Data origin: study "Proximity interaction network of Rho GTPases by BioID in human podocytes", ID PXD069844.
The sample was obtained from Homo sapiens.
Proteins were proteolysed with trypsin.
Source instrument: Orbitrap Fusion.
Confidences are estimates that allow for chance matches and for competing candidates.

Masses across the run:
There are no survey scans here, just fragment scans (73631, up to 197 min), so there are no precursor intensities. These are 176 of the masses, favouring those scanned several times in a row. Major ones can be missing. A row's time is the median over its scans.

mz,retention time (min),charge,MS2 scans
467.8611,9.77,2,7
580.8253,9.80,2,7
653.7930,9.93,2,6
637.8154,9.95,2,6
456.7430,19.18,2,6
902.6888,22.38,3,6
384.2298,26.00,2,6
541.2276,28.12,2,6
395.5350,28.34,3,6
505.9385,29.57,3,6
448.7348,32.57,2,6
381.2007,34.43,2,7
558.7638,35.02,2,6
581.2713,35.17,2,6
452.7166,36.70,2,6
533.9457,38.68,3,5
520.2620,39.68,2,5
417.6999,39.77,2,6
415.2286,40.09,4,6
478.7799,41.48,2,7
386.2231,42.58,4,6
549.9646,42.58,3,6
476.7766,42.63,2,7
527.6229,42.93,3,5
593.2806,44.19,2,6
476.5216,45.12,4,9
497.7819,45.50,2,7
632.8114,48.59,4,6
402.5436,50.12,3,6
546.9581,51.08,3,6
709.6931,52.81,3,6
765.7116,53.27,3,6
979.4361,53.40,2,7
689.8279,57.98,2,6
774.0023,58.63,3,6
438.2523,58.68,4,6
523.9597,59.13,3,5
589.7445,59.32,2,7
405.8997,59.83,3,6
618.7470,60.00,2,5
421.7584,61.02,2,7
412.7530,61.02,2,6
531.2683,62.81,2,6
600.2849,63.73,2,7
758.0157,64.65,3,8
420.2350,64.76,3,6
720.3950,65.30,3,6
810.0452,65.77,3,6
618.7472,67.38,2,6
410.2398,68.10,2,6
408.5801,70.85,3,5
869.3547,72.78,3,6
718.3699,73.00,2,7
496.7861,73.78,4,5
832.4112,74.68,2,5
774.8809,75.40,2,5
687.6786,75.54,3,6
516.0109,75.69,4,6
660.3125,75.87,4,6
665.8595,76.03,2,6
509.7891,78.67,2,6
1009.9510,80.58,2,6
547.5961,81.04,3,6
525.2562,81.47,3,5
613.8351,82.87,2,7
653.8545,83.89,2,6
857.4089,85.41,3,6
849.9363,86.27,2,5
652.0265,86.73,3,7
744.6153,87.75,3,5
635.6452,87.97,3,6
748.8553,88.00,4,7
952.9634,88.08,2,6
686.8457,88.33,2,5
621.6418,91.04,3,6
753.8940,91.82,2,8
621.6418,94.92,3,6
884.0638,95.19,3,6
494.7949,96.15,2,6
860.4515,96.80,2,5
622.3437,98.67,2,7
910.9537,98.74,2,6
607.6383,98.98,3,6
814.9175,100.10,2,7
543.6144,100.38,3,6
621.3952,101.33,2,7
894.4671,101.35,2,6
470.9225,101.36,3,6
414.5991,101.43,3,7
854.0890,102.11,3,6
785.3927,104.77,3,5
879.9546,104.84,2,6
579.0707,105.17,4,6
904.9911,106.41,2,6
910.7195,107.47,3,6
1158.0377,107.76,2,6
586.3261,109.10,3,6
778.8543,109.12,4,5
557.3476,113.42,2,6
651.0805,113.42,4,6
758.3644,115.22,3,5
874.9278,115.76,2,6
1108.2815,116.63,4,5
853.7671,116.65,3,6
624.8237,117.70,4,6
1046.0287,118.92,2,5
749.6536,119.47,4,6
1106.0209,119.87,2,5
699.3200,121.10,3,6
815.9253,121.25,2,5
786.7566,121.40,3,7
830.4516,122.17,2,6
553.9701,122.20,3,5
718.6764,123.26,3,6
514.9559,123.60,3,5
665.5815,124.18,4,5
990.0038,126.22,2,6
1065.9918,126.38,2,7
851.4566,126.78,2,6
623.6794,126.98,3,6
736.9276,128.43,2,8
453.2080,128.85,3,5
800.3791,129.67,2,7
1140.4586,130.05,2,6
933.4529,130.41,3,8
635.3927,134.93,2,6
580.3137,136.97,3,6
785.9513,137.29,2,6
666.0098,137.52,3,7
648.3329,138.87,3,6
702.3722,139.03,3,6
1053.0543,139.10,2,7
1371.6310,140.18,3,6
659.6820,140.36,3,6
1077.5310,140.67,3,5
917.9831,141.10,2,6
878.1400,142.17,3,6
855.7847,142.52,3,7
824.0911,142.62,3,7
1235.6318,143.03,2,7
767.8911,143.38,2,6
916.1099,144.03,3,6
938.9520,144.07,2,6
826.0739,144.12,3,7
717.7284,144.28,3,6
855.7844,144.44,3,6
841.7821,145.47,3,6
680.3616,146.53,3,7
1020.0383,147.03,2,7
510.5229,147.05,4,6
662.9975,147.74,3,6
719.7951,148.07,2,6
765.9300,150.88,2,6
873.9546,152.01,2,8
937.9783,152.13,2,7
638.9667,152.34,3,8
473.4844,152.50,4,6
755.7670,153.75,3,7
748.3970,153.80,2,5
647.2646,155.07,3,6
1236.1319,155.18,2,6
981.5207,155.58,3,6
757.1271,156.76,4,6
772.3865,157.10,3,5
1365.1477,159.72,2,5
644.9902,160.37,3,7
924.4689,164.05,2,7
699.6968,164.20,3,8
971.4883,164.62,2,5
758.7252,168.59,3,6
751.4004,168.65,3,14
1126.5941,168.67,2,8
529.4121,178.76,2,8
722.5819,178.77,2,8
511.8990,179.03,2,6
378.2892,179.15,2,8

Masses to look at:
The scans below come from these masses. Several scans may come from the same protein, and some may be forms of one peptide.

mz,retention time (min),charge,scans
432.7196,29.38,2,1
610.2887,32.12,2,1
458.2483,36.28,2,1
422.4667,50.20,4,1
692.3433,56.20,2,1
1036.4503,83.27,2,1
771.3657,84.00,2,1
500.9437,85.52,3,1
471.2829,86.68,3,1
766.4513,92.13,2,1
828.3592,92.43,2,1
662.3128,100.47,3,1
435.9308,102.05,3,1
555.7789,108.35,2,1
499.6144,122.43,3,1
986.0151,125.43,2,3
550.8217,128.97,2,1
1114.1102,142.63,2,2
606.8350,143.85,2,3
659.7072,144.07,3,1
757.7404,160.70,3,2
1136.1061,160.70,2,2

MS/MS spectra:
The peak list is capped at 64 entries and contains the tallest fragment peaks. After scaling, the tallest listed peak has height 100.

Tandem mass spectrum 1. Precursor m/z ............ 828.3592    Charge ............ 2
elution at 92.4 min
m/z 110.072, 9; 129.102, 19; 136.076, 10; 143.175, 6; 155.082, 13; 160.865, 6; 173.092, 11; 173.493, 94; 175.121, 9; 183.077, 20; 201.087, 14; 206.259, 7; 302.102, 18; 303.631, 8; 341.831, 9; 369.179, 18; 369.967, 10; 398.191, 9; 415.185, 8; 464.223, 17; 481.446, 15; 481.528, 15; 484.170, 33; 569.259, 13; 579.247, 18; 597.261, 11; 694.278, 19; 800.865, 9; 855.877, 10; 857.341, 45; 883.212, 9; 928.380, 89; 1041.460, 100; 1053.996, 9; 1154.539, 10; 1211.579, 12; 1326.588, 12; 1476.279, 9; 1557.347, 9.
Assigned peaks:
- y1-H2O, 129.102
- immonium Y, 136.076
- a2, 173.092
- b2-H2O, 183.077
- b2, 201.087
- internal-EDG, 302.102
- internal-EDGI, 415.185
- y4, 464.223
- b5-H2O, 484.170
- y10-NH3²⁺, 569.259
- y5, 579.247
- b6-H2O, 597.261
- y6, 694.278
- y7, 857.341
- y8, 928.380
- y9, 1041.460
- y10, 1154.539
- y11, 1211.579
- y12, 1326.588
Rank 1: EAEDGIIAYDDC(+58.01)GVK - very strong
Source protein: Cold shock domain-containing protein E1 (CSDE1, O75534)

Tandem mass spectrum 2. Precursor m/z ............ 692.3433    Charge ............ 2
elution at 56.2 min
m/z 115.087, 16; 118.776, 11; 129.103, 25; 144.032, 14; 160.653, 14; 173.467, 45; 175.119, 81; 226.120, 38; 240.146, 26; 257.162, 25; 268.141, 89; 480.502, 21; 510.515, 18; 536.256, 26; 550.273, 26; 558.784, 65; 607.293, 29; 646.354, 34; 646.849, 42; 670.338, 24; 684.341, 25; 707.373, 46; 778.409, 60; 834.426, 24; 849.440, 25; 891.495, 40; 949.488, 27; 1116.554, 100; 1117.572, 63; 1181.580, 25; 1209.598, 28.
Assigned peaks:
- y1, 175.119
- a2, 240.146
- y2-NH3, 257.162
- b2, 268.141
- y4, 536.256
- b5, 550.273
- y10²⁺, 558.784
- y5, 607.293
- y7, 834.426
- b9, 949.488
- y10, 1116.554
- a11, 1181.580
- b11, 1209.598
Rank 1: (-17.03)-QRPGQQVATC(+58.01)VR - very strong
Source protein: Cold shock domain-containing protein E1 (CSDE1, O75534)

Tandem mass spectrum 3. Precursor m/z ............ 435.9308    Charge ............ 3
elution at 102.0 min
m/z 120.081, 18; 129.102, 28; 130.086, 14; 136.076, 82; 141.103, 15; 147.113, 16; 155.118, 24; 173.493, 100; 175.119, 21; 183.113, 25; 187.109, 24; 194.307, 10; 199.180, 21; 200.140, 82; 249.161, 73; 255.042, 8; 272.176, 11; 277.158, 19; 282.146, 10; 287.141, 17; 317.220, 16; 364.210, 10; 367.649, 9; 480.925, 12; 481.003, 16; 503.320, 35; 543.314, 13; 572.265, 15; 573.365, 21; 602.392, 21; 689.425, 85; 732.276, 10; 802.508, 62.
Assigned peaks:
- y1-H2O, 129.102
- y1-NH3, 130.086
- immonium Y, 136.076
- y1, 147.113
- internal-SV, 187.109
- a2, 200.140
- internal-LY-CO, 249.161
- internal-LY, 277.158
- y3, 317.220
- y4, 503.320
- y5, 602.392
- y6, 689.425
- y7, 802.508
Rank 1: NLYIISVK(+58.01)GIK - moderate
Source protein: Large ribosomal subunit protein uL14 (RPL23, P62829), if the peptide is right

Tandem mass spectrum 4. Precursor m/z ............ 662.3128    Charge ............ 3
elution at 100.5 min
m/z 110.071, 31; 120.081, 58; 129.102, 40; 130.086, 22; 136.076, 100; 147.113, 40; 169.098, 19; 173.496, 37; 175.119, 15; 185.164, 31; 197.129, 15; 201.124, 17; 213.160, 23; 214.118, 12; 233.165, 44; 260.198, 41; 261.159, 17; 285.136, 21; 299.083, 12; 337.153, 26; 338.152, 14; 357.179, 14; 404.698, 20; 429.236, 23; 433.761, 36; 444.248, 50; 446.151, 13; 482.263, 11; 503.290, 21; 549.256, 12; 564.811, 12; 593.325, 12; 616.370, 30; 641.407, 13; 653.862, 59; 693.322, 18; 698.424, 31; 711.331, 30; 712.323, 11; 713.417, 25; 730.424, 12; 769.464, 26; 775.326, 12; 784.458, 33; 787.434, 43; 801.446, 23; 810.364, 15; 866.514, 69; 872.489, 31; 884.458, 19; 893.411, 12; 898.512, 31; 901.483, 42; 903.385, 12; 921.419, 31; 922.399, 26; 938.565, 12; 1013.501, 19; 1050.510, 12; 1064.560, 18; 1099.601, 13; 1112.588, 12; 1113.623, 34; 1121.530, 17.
Assigned peaks:
- immonium H, 110.071
- immonium F, 120.081
- y1-H2O, 129.102
- y1-NH3, 130.086
- immonium Y, 136.076
- y1, 147.113
- a2, 233.165
- y2, 260.198
- b2, 261.159
- internal-LQD, 357.179
- internal-FHC(+58.01), 446.151
- y4, 503.290
- y5, 616.370
- y12-NH3²⁺, 712.323
- y6, 730.424
- b6-H2O, 775.326
- y7, 787.434
- y8-NH3, 884.458
- y8, 901.483
- b7-H2O, 903.385
- y9, 1064.560
Rank 1: LFFHC(+58.01)SQYNGNLQDLK - very strong
Source protein: Cold shock domain-containing protein E1 (CSDE1, O75534)

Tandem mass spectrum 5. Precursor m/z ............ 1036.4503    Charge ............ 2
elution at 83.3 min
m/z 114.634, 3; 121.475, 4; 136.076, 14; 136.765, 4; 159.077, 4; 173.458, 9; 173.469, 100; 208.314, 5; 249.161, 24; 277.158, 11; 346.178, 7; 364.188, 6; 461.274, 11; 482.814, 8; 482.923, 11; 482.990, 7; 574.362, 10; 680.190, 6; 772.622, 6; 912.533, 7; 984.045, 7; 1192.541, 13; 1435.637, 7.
Assigned peaks:
- immonium Y, 136.076
- a2, 249.161
- b2, 277.158
- b3-H2O, 346.178
- b3, 364.188
- y5, 461.274
- y6, 574.362
- y12, 1192.541
- y15, 1435.637
Rank 1: YLSADSGDADDSDADLGSAVK - strong
Source protein: Transcription termination factor 1 (TTF1, Q15361)

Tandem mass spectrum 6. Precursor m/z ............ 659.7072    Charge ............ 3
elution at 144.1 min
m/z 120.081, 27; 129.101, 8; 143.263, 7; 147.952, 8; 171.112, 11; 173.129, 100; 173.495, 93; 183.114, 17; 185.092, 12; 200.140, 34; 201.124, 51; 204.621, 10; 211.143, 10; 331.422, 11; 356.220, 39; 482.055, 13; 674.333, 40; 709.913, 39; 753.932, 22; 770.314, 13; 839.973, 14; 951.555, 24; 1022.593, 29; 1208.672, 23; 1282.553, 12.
Assigned peaks:
- immonium F, 120.081
- a2, 173.129
- b2-H2O, 183.114
- internal-SP, 185.092
- b2, 201.124
- internal-PL, 211.143
- y12²⁺, 709.913
- y8, 951.555
- y9, 1022.593
- y10, 1208.672
Rank 1: SLVTASPLWASFLESLKK - strong
Source protein: Protein ecdysoneless homolog (ECD, O95905)

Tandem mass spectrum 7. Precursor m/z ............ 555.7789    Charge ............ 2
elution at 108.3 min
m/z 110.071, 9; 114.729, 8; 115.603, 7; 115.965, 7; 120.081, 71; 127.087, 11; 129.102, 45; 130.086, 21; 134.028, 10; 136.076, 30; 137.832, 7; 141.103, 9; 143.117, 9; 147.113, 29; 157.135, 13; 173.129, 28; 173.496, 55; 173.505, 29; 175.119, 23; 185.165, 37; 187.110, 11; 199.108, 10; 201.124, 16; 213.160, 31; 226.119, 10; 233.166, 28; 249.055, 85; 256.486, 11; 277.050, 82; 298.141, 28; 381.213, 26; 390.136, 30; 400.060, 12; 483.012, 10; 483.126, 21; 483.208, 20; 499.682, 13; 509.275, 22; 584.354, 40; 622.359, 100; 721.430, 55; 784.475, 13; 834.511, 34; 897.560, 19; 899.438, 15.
Assigned peaks:
- immonium F, 120.081
- y1-H2O, 129.102
- y1-NH3, 130.086
- y1, 147.113
- internal-LV-CO, 185.165
- internal-LV, 213.160
- a2, 249.055
- b2, 277.050
- y3, 381.213
- b3, 390.136
- y4, 509.275
- y5, 622.359
- y6, 721.430
- y7, 834.511
Rank 1: DC(+58.01)LVLQSFK - very strong
Source protein: Putative PIP5K1A and PSMD4-like protein (PIPSL, A2A3N6) (or a close relative)

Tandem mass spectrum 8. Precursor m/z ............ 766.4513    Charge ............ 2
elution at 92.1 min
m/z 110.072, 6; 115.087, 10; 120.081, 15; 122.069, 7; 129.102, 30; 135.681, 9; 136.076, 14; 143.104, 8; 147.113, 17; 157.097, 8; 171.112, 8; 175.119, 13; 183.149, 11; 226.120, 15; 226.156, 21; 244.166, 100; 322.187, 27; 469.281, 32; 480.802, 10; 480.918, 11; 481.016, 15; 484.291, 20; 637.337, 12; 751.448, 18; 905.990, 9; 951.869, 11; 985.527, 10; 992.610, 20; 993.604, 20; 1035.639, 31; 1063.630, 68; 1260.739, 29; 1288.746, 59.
Assigned peaks:
- y1-H2O, 129.102
- y1, 147.113
- internal-AV, 171.112
- internal-PQ, 226.120
- y2-H2O, 226.156
- y2, 244.166
- y4, 469.281
- b4, 484.291
- b7, 751.448
- a10, 1035.639
- b10, 1063.630
- a12, 1260.739
- b12, 1288.746
Rank 1: (+27.99)-SVLRPAVLQAPQPK - very weak
Source protein: Ran-binding protein 3 (RANBP3, Q9H6Z4), if the peptide is right

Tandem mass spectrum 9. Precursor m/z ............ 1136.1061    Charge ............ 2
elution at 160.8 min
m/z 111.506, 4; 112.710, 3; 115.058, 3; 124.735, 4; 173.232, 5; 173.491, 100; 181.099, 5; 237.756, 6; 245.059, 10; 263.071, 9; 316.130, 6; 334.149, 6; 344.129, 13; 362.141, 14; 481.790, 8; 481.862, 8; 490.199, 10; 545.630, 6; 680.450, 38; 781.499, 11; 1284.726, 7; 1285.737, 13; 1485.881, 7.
Assigned peaks:
- b2-H2O, 245.059
- b2, 263.071
- b3-H2O, 344.129
- b3, 362.141
- b4, 490.199
- y6, 680.450
- y7, 781.499
Rank 1: (+27.99)-M(+15.99)SVQPTVSLGGFEITPPVVLR - very weak
Source protein: Nucleophosmin (NPM1, P06748), if the peptide is right

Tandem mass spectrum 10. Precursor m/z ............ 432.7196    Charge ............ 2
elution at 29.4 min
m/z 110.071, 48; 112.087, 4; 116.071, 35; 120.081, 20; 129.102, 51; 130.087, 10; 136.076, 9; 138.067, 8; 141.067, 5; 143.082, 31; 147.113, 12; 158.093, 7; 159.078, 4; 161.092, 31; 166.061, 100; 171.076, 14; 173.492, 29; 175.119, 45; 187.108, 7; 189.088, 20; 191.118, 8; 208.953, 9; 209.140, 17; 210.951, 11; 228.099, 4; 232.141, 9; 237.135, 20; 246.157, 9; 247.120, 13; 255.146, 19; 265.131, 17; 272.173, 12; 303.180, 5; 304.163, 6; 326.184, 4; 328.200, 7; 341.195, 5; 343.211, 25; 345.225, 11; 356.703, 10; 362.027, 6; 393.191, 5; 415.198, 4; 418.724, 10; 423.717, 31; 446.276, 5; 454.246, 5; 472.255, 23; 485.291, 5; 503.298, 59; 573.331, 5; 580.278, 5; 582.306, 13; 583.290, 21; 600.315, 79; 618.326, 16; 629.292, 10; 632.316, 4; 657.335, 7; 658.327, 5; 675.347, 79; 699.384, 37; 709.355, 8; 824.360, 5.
Assigned peaks:
- immonium H, 110.071
- immonium R-NH3, 112.087
- a1, 138.067
- y1-NH3, 158.093
- b1, 166.061
- y1, 175.119
- a2, 237.135
- b2-H2O, 247.120
- y2-NH3, 255.146
- b2, 265.131
- y2, 272.173
- y3-NH3, 326.184
- y3, 343.211
- b3, 393.191
- parent-H2O²⁺, 423.717
- y4-H2O, 454.246
- y4, 472.255
- y5-H2O, 582.306
- y5-NH3, 583.290
- y5, 600.315
- y6, 699.384
Rank 1: (+27.99)-HVQEAPR - strong
Source protein: Transcription termination factor 1 (TTF1, Q15361)

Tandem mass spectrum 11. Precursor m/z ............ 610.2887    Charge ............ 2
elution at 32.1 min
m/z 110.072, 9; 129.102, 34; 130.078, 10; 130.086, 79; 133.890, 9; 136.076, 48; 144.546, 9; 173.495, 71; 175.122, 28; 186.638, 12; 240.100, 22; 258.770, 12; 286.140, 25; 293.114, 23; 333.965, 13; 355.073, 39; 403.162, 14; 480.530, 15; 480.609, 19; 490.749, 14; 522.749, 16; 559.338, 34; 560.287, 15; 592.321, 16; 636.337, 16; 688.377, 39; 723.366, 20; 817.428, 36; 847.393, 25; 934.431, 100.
Assigned peaks:
- immonium Y, 136.076
- y1, 175.122
- b2, 240.100
- b3, 403.162
- y7²⁺, 490.749
- y4, 559.338
- y5, 688.377
- y6, 817.428
Rank 1: (-17.03)-QQYEEQQKR - very strong
Source protein: Zinc finger protein 609 (ZNF609, O15014)

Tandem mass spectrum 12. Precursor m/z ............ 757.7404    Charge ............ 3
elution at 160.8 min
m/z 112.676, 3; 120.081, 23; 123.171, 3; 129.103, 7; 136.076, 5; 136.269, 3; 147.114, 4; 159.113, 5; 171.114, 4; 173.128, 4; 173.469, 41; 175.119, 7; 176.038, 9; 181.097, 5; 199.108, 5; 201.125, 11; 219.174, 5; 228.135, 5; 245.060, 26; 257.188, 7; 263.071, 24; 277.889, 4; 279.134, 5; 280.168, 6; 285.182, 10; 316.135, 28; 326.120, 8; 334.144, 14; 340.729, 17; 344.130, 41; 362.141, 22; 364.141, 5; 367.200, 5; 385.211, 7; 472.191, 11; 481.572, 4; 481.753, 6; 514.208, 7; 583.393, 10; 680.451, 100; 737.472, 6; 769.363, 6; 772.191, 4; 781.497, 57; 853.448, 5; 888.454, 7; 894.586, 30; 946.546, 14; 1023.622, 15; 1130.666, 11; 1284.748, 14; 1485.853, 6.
Assigned peaks:
- immonium F, 120.081
- internal-LG, 171.114
- internal-TV-CO, 173.128
- y1, 175.119
- b1, 176.038
- internal-PT-H2O, 181.097
- internal-PT, 199.108
- internal-TV, 201.125
- internal-VQ, 228.135
- b2-H2O, 245.060
- b2, 263.071
- a3, 334.144
- y6²⁺, 340.729
- b3-H2O, 344.130
- b3, 362.141
- internal-PTVS, 385.211
- b4-H2O, 472.191
- y5, 583.393
- y6, 680.451
- b7-H2O, 769.363
- y7, 781.497
- y8, 894.586
- y18-H2O²⁺, 946.546
- y9, 1023.622
- y12, 1284.748
Rank 1: (+27.99)-M(+15.99)SVQPTVSLGGFEITPPVVLR - strong
Source protein: Nucleophosmin (NPM1, P06748)

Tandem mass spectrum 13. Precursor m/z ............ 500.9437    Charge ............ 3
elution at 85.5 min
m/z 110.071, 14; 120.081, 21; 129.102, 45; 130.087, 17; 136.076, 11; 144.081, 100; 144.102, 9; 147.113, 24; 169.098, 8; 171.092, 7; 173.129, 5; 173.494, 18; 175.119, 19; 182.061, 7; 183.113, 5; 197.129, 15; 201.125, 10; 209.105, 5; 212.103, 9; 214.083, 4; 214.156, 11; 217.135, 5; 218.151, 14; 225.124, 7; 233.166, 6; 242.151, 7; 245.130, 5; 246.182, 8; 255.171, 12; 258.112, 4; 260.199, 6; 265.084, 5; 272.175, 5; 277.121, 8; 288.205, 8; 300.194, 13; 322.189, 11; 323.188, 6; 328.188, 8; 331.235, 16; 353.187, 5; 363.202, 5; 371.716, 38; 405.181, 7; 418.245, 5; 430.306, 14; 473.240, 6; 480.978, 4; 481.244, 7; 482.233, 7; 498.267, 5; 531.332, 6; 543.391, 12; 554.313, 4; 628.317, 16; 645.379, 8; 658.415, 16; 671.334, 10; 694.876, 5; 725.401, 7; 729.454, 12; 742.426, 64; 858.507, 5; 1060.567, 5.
Assigned peaks:
- immonium F, 120.081
- y1, 175.119
- a2, 214.156
- b2-NH3, 225.124
- b2, 242.151
- y5²⁺, 323.188
- b3-NH3, 353.187
- y6-NH3²⁺, 363.202
- y6²⁺, 371.716
- internal-QEF, 405.181
- y3, 418.245
- b4-H2O, 481.244
- b4-NH3, 482.233
- y4, 531.332
- b5-H2O, 628.317
- y5, 645.379
- y6-NH3, 725.401
- y6, 742.426
Rank 1: QLQEFIPNIKDR - very strong
Source protein: Transcription termination factor 1 (TTF1, Q15361)

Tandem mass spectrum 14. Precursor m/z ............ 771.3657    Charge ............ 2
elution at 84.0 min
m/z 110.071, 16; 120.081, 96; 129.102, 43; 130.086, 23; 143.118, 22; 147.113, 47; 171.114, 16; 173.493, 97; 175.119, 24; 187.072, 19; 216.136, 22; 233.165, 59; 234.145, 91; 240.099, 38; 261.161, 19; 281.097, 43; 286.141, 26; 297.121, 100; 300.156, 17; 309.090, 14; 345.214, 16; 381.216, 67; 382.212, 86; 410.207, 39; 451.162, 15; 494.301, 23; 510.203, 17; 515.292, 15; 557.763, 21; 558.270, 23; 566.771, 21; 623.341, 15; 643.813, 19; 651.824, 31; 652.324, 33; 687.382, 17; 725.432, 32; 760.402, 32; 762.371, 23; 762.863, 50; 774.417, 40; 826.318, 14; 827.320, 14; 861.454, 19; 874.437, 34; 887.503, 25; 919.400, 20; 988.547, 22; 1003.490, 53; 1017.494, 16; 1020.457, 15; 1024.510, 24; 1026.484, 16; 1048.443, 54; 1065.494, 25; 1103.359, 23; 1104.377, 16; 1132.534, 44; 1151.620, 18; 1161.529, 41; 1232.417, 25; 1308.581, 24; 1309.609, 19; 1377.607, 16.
Assigned peaks:
- immonium H, 110.071
- immonium F, 120.081
- y1-H2O, 129.102
- y1-NH3, 130.086
- internal-GL-CO, 143.118
- y1, 147.113
- internal-GL, 171.114
- y2-H2O, 216.136
- internal-LF-CO, 233.165
- y2, 234.145
- b2, 240.099
- internal-LF, 261.161
- b3, 297.121
- internal-GLE, 300.156
- y3, 381.216
- a4, 382.212
- b4, 410.207
- y4, 494.301
- y9-H2O²⁺, 557.763
- y9-H2O²⁺+i, 558.270
- y9²⁺, 566.771
- y5, 623.341
- y11²⁺, 651.824
- y11²⁺+i, 652.324
- y6, 760.402
- parent-H2O²⁺, 762.371
- parent-NH3²⁺, 762.863
- y7, 874.437
- b8, 919.400
- y8, 1003.490
- b9, 1048.443
- y9, 1132.534
- b10, 1161.529
- b11, 1308.581
- b12-H2O, 1377.607
Rank 1: (-17.03)-QQGLEENHELFSK - very strong
Source protein: a variant or close relative of Gamma-adducin (ADD3, Q9UEY8)

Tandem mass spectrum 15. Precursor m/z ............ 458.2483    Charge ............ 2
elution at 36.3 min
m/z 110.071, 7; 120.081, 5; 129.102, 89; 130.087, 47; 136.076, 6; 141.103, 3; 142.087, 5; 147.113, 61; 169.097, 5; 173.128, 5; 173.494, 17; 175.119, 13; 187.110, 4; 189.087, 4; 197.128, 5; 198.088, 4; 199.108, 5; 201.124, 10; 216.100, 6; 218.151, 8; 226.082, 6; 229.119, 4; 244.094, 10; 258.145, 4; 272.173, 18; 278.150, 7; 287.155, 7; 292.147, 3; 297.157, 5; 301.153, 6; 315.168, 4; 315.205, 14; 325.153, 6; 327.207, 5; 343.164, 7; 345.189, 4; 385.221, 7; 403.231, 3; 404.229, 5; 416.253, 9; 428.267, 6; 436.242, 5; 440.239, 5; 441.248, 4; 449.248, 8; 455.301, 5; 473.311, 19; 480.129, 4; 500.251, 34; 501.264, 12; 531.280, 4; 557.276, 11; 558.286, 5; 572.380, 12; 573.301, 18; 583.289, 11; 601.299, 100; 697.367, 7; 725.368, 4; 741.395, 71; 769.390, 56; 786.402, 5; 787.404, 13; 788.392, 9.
Assigned peaks:
- y1-H2O, 129.102
- y1-NH3, 130.087
- internal-PA-CO, 141.103
- y1, 147.113
- internal-PA, 169.097
- internal-TP, 199.108
- a2, 201.124
- y2, 218.151
- b2, 229.119
- b5-H2O²⁺, 292.147
- b5²⁺, 301.153
- y3, 315.205
- b3, 385.221
- y4, 416.253
- parent-H2O²⁺, 449.248
- b4, 500.251
- y5, 531.280
- a5, 573.301
- b5-H2O, 583.289
- b5, 601.299
- a7, 741.395
- b7, 769.390
Rank 1: (+27.99)-SIRDTPAK - moderate / S(+27.99)IRDTPAK - very weak
Source protein: Nucleophosmin (NPM1, P06748), if the peptide is right

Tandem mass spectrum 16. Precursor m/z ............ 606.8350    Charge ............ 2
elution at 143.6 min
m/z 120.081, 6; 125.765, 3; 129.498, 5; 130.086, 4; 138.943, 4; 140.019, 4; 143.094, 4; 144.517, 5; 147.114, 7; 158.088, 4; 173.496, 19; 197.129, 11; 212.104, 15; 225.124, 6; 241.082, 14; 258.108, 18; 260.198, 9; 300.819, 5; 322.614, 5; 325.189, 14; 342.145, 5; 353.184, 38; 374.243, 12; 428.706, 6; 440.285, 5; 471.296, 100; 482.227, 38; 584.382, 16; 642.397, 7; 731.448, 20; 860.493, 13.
Assigned peaks:
- immonium F, 120.081
- y1-NH3, 130.086
- y1, 147.114
- a2, 197.129
- internal-PN, 212.104
- b2, 225.124
- internal-QE, 258.108
- y2, 260.198
- a3, 325.189
- b3, 353.184
- y3, 374.243
- y4, 471.296
- b4, 482.227
- y5, 584.382
- y6, 731.448
- y7, 860.493
Rank 1: (-17.03)-QLQEFIPNIK - very strong
Source protein: Transcription termination factor 1 (TTF1, Q15361)

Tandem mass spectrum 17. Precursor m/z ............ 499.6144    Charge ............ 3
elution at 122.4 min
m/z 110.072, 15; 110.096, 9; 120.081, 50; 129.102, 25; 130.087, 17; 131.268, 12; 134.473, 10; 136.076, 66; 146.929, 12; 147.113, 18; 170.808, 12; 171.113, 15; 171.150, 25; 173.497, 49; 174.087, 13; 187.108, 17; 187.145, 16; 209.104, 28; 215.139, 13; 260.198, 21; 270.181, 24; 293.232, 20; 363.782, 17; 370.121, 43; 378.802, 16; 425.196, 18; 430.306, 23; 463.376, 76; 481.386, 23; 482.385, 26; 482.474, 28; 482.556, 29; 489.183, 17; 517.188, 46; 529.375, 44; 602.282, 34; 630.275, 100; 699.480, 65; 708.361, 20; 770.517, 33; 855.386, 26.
Assigned peaks:
- immonium H, 110.072
- immonium F, 120.081
- y1-H2O, 129.102
- y1-NH3, 130.087
- y1, 147.113
- internal-GI, 171.113
- b2, 209.104
- y2, 260.198
- internal-GIV, 270.181
- b3, 370.121
- y4, 430.306
- b4, 517.188
- y5, 529.375
- a5, 602.282
- b5, 630.275
- y7, 699.480
- y8, 770.517
- b8, 855.386
Rank 1: AHC(+58.01)FLPAGIVAVLK - very strong
Source protein: Protein ecdysoneless homolog (ECD, O95905)

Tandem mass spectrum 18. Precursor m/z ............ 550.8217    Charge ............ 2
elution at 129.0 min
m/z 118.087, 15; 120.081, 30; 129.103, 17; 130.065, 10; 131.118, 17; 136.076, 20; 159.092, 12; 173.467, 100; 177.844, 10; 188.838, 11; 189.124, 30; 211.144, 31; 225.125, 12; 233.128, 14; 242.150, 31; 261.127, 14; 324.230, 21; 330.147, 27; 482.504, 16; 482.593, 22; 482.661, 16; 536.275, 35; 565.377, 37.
Assigned peaks:
- y1, 118.087
- immonium Y, 136.076
- y2, 189.124
- b2-NH3, 225.125
- b2, 242.150
- internal-PLL, 324.230
- y5, 536.275
- b5, 565.377
Rank 1: LQPLLPYSAV - strong
Source protein: Coiled-coil domain-containing protein 71 (CCDC71, Q8IV32)

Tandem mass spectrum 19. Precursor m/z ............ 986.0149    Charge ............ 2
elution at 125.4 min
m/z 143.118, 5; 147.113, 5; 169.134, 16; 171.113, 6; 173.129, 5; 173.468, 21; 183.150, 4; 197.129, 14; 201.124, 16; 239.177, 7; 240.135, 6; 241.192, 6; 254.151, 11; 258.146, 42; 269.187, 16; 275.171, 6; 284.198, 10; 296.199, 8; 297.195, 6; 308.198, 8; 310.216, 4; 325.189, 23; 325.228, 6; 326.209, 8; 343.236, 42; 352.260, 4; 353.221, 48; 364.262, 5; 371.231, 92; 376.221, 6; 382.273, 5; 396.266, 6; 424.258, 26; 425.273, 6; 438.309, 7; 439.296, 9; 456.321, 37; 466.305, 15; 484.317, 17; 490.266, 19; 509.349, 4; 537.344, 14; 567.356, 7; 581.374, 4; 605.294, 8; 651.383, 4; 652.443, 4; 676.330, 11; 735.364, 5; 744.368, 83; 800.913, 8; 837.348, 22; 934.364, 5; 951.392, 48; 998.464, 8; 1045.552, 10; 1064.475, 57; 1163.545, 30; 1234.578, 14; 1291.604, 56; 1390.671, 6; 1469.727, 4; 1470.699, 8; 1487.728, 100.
Assigned peaks:
- internal-LG-CO, 143.118
- y1, 147.113
- internal-PV-CO, 169.134
- internal-LG, 171.113
- a2, 173.129
- internal-PV, 197.129
- b2, 201.124
- internal-PVG, 254.151
- y3-NH3, 258.146
- y3, 275.171
- internal-LGL, 284.198
- b3-H2O, 296.199
- internal-LPV, 310.216
- internal-PVGA, 325.189
- a4, 343.236
- b4-H2O, 353.221
- b4, 371.231
- y4, 376.221
- internal-PVGAV, 424.258
- a5, 456.321
- b5-H2O, 466.305
- b5, 484.317
- y5, 490.266
- internal-PVGAVI, 537.344
- b6, 581.374
- y6, 605.294
- y7, 676.330
- y15-H2O²⁺, 735.364
- y15²⁺, 744.368
- y16²⁺, 800.913
- y8, 837.348
- y9-NH3, 934.364
- y9, 951.392
- y10, 1064.475
- y11, 1163.545
- y12, 1234.578
- y13, 1291.604
- y14, 1390.671
- y15-H2O, 1469.727
- y15-NH3, 1470.699
- y15, 1487.728
Rank 1: ISLGLPVGAVINC(+58.01)ADNTGAK - very strong
Source protein: Large ribosomal subunit protein uL14 (RPL23, P62829)

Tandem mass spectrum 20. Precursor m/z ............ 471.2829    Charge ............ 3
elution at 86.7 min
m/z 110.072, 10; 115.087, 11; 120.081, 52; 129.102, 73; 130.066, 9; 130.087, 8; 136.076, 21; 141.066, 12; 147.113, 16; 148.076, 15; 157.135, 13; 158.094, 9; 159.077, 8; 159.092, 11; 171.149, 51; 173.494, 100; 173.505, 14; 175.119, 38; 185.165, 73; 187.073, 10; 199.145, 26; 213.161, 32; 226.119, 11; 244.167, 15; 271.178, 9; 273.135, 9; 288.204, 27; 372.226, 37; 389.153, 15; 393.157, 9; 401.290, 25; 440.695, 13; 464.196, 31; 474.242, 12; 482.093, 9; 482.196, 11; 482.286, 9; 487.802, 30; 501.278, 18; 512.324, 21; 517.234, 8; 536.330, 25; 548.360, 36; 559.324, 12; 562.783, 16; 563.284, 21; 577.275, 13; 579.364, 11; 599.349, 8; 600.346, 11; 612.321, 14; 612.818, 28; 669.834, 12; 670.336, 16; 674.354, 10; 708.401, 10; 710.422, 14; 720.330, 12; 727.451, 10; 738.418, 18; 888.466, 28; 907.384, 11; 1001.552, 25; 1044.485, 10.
Assigned peaks:
- y1-H2O, 129.102
- y1-NH3, 130.087
- y1, 147.113
- a2, 185.165
- b2, 213.161
- y3, 372.226
- internal-LC(+58.01)N, 389.153
- y8²⁺, 501.278
- y10²⁺, 600.346
- y6-NH3, 710.422
- y6, 727.451
- y7, 888.466
- y8, 1001.552
Rank 1: LVVVLC(+58.01)NLKPQK - very strong
Source protein: Tyrosine--tRNA ligase, cytoplasmic (YARS1, P54577)
Probable second peptide in the scan: ADVYRDILAC(+58.01)GR (3+, m/z 470.57): y1 175.119, b2 187.073, y3 393.157, y4 464.196, y5 577.275, b6 720.330

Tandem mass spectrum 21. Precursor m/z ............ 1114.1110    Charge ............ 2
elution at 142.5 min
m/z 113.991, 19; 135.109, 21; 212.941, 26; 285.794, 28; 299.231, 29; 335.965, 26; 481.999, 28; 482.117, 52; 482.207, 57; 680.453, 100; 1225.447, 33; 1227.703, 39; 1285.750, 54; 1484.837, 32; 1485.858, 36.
Assigned peaks:
- y6, 680.453
- y11, 1227.703
- y14, 1484.837
Rank 1: MSVQPTVSLGGFEITPPVVLR - weak
Source protein: Nucleophosmin (NPM1, P06748), if the peptide is right

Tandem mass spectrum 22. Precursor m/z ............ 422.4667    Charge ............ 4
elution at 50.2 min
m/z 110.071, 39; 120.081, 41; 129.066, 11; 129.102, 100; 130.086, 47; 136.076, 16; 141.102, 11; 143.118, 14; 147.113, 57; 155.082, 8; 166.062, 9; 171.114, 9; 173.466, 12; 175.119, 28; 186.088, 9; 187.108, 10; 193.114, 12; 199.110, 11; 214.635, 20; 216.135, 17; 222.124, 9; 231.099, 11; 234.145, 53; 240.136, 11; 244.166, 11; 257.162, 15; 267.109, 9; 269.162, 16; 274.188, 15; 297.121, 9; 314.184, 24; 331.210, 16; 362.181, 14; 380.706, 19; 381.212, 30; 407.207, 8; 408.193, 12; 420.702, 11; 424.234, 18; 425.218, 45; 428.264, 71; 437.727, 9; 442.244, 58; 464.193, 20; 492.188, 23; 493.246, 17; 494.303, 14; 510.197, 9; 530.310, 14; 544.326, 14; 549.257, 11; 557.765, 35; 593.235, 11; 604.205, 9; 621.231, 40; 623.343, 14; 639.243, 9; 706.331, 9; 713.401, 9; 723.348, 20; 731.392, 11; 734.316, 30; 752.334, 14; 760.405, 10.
Against scan 14, the neutral mass is about 145.12 Da heavier. Recurring here: that scan's y1, y2, y3, y4, y5 and y6. Moved by the same mass: scan 14's b3 to 442.244 (b4 here).
Assigned peaks:
- immonium H, 110.071
- b2-H2O²⁺, 120.081
- y1-H2O, 129.102
- y1-NH3, 130.086
- internal-GL-CO, 143.118
- y1, 147.113
- internal-GL, 171.114
- internal-QG, 186.088
- b3²⁺, 193.114
- y2-H2O, 216.135
- y2, 234.145
- b2-NH3, 240.136
- b2, 257.162
- internal-HE, 267.109
- b5-H2O²⁺, 269.162
- y6²⁺, 380.706
- y3, 381.212
- b7²⁺, 407.207
- b4-H2O, 424.234
- b4-NH3, 425.218
- y7²⁺, 437.727
- b4, 442.244
- y8-H2O²⁺, 493.246
- y4, 494.303
- internal-EENH, 510.197
- y9-H2O²⁺, 557.765
- y5, 623.343
- y6, 760.405
Rank 1: KQQGLEENHELFSK - very strong
Source protein: a variant or close relative of Gamma-adducin (ADD3, Q9UEY8)

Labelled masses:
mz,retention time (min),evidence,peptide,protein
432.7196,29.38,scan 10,(+27.99)-HVQEAPR,TTF1
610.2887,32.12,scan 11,(-17.03)-QQYEEQQKR,ZNF609
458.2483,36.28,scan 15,(+27.99)-SIRDTPAK (uncertain),"NPM1, if the peptide is right"
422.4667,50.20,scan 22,KQQGLEENHELFSK,a variant or close relative of ADD3
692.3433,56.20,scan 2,(-17.03)-QRPGQQVATC(+58.01)VR,CSDE1
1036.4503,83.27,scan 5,YLSADSGDADDSDADLGSAVK,TTF1
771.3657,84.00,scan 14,(-17.03)-QQGLEENHELFSK,a variant or close relative of ADD3
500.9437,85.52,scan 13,QLQEFIPNIKDR,TTF1
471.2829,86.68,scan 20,LVVVLC(+58.01)NLKPQK,YARS1
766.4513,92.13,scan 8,(+27.99)-SVLRPAVLQAPQPK (only a guess),"RANBP3, if the peptide is right"
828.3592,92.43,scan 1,EAEDGIIAYDDC(+58.01)GVK,CSDE1
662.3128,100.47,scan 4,LFFHC(+58.01)SQYNGNLQDLK,CSDE1
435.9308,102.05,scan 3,NLYIISVK(+58.01)GIK (uncertain),"RPL23, if the peptide is right"
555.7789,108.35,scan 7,DC(+58.01)LVLQSFK,PIPSL (or a close relative)
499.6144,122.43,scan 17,AHC(+58.01)FLPAGIVAVLK,ECD
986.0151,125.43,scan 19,ISLGLPVGAVINC(+58.01)ADNTGAK,RPL23
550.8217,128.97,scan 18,LQPLLPYSAV,CCDC71
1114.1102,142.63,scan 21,MSVQPTVSLGGFEITPPVVLR (uncertain),"NPM1, if the peptide is right"
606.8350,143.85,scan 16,(-17.03)-QLQEFIPNIK,TTF1
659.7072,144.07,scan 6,SLVTASPLWASFLESLKK,ECD
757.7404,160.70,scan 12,(+27.99)-M(+15.99)SVQPTVSLGGFEITPPVVLR,NPM1
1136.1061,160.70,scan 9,(+27.99)-M(+15.99)SVQPTVSLGGFEITPPVVLR (only a guess),"NPM1, if the peptide is right"

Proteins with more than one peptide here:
- Scans 1, 2 and 4: 3 peptides of Cold shock domain-containing protein E1 (CSDE1, O75534). These scans cover residues 49-64, 453-467 and 497-508 of its 798 residues.
- Scans 5, 10, 13 and 16: 4 peptides of Transcription termination factor 1 (TTF1, Q15361). These scans cover residues 450-456 and 476-508 of its 905 residues.
- Scans 6 and 17: 2 peptides of Protein ecdysoneless homolog (ECD, O95905). These scans cover residues 209-222 and 325-342 of its 644 residues.
- Scans 14 and 22: 2 peptides of Gamma-adducin (ADD3, Q9UEY8) or of its close relatives.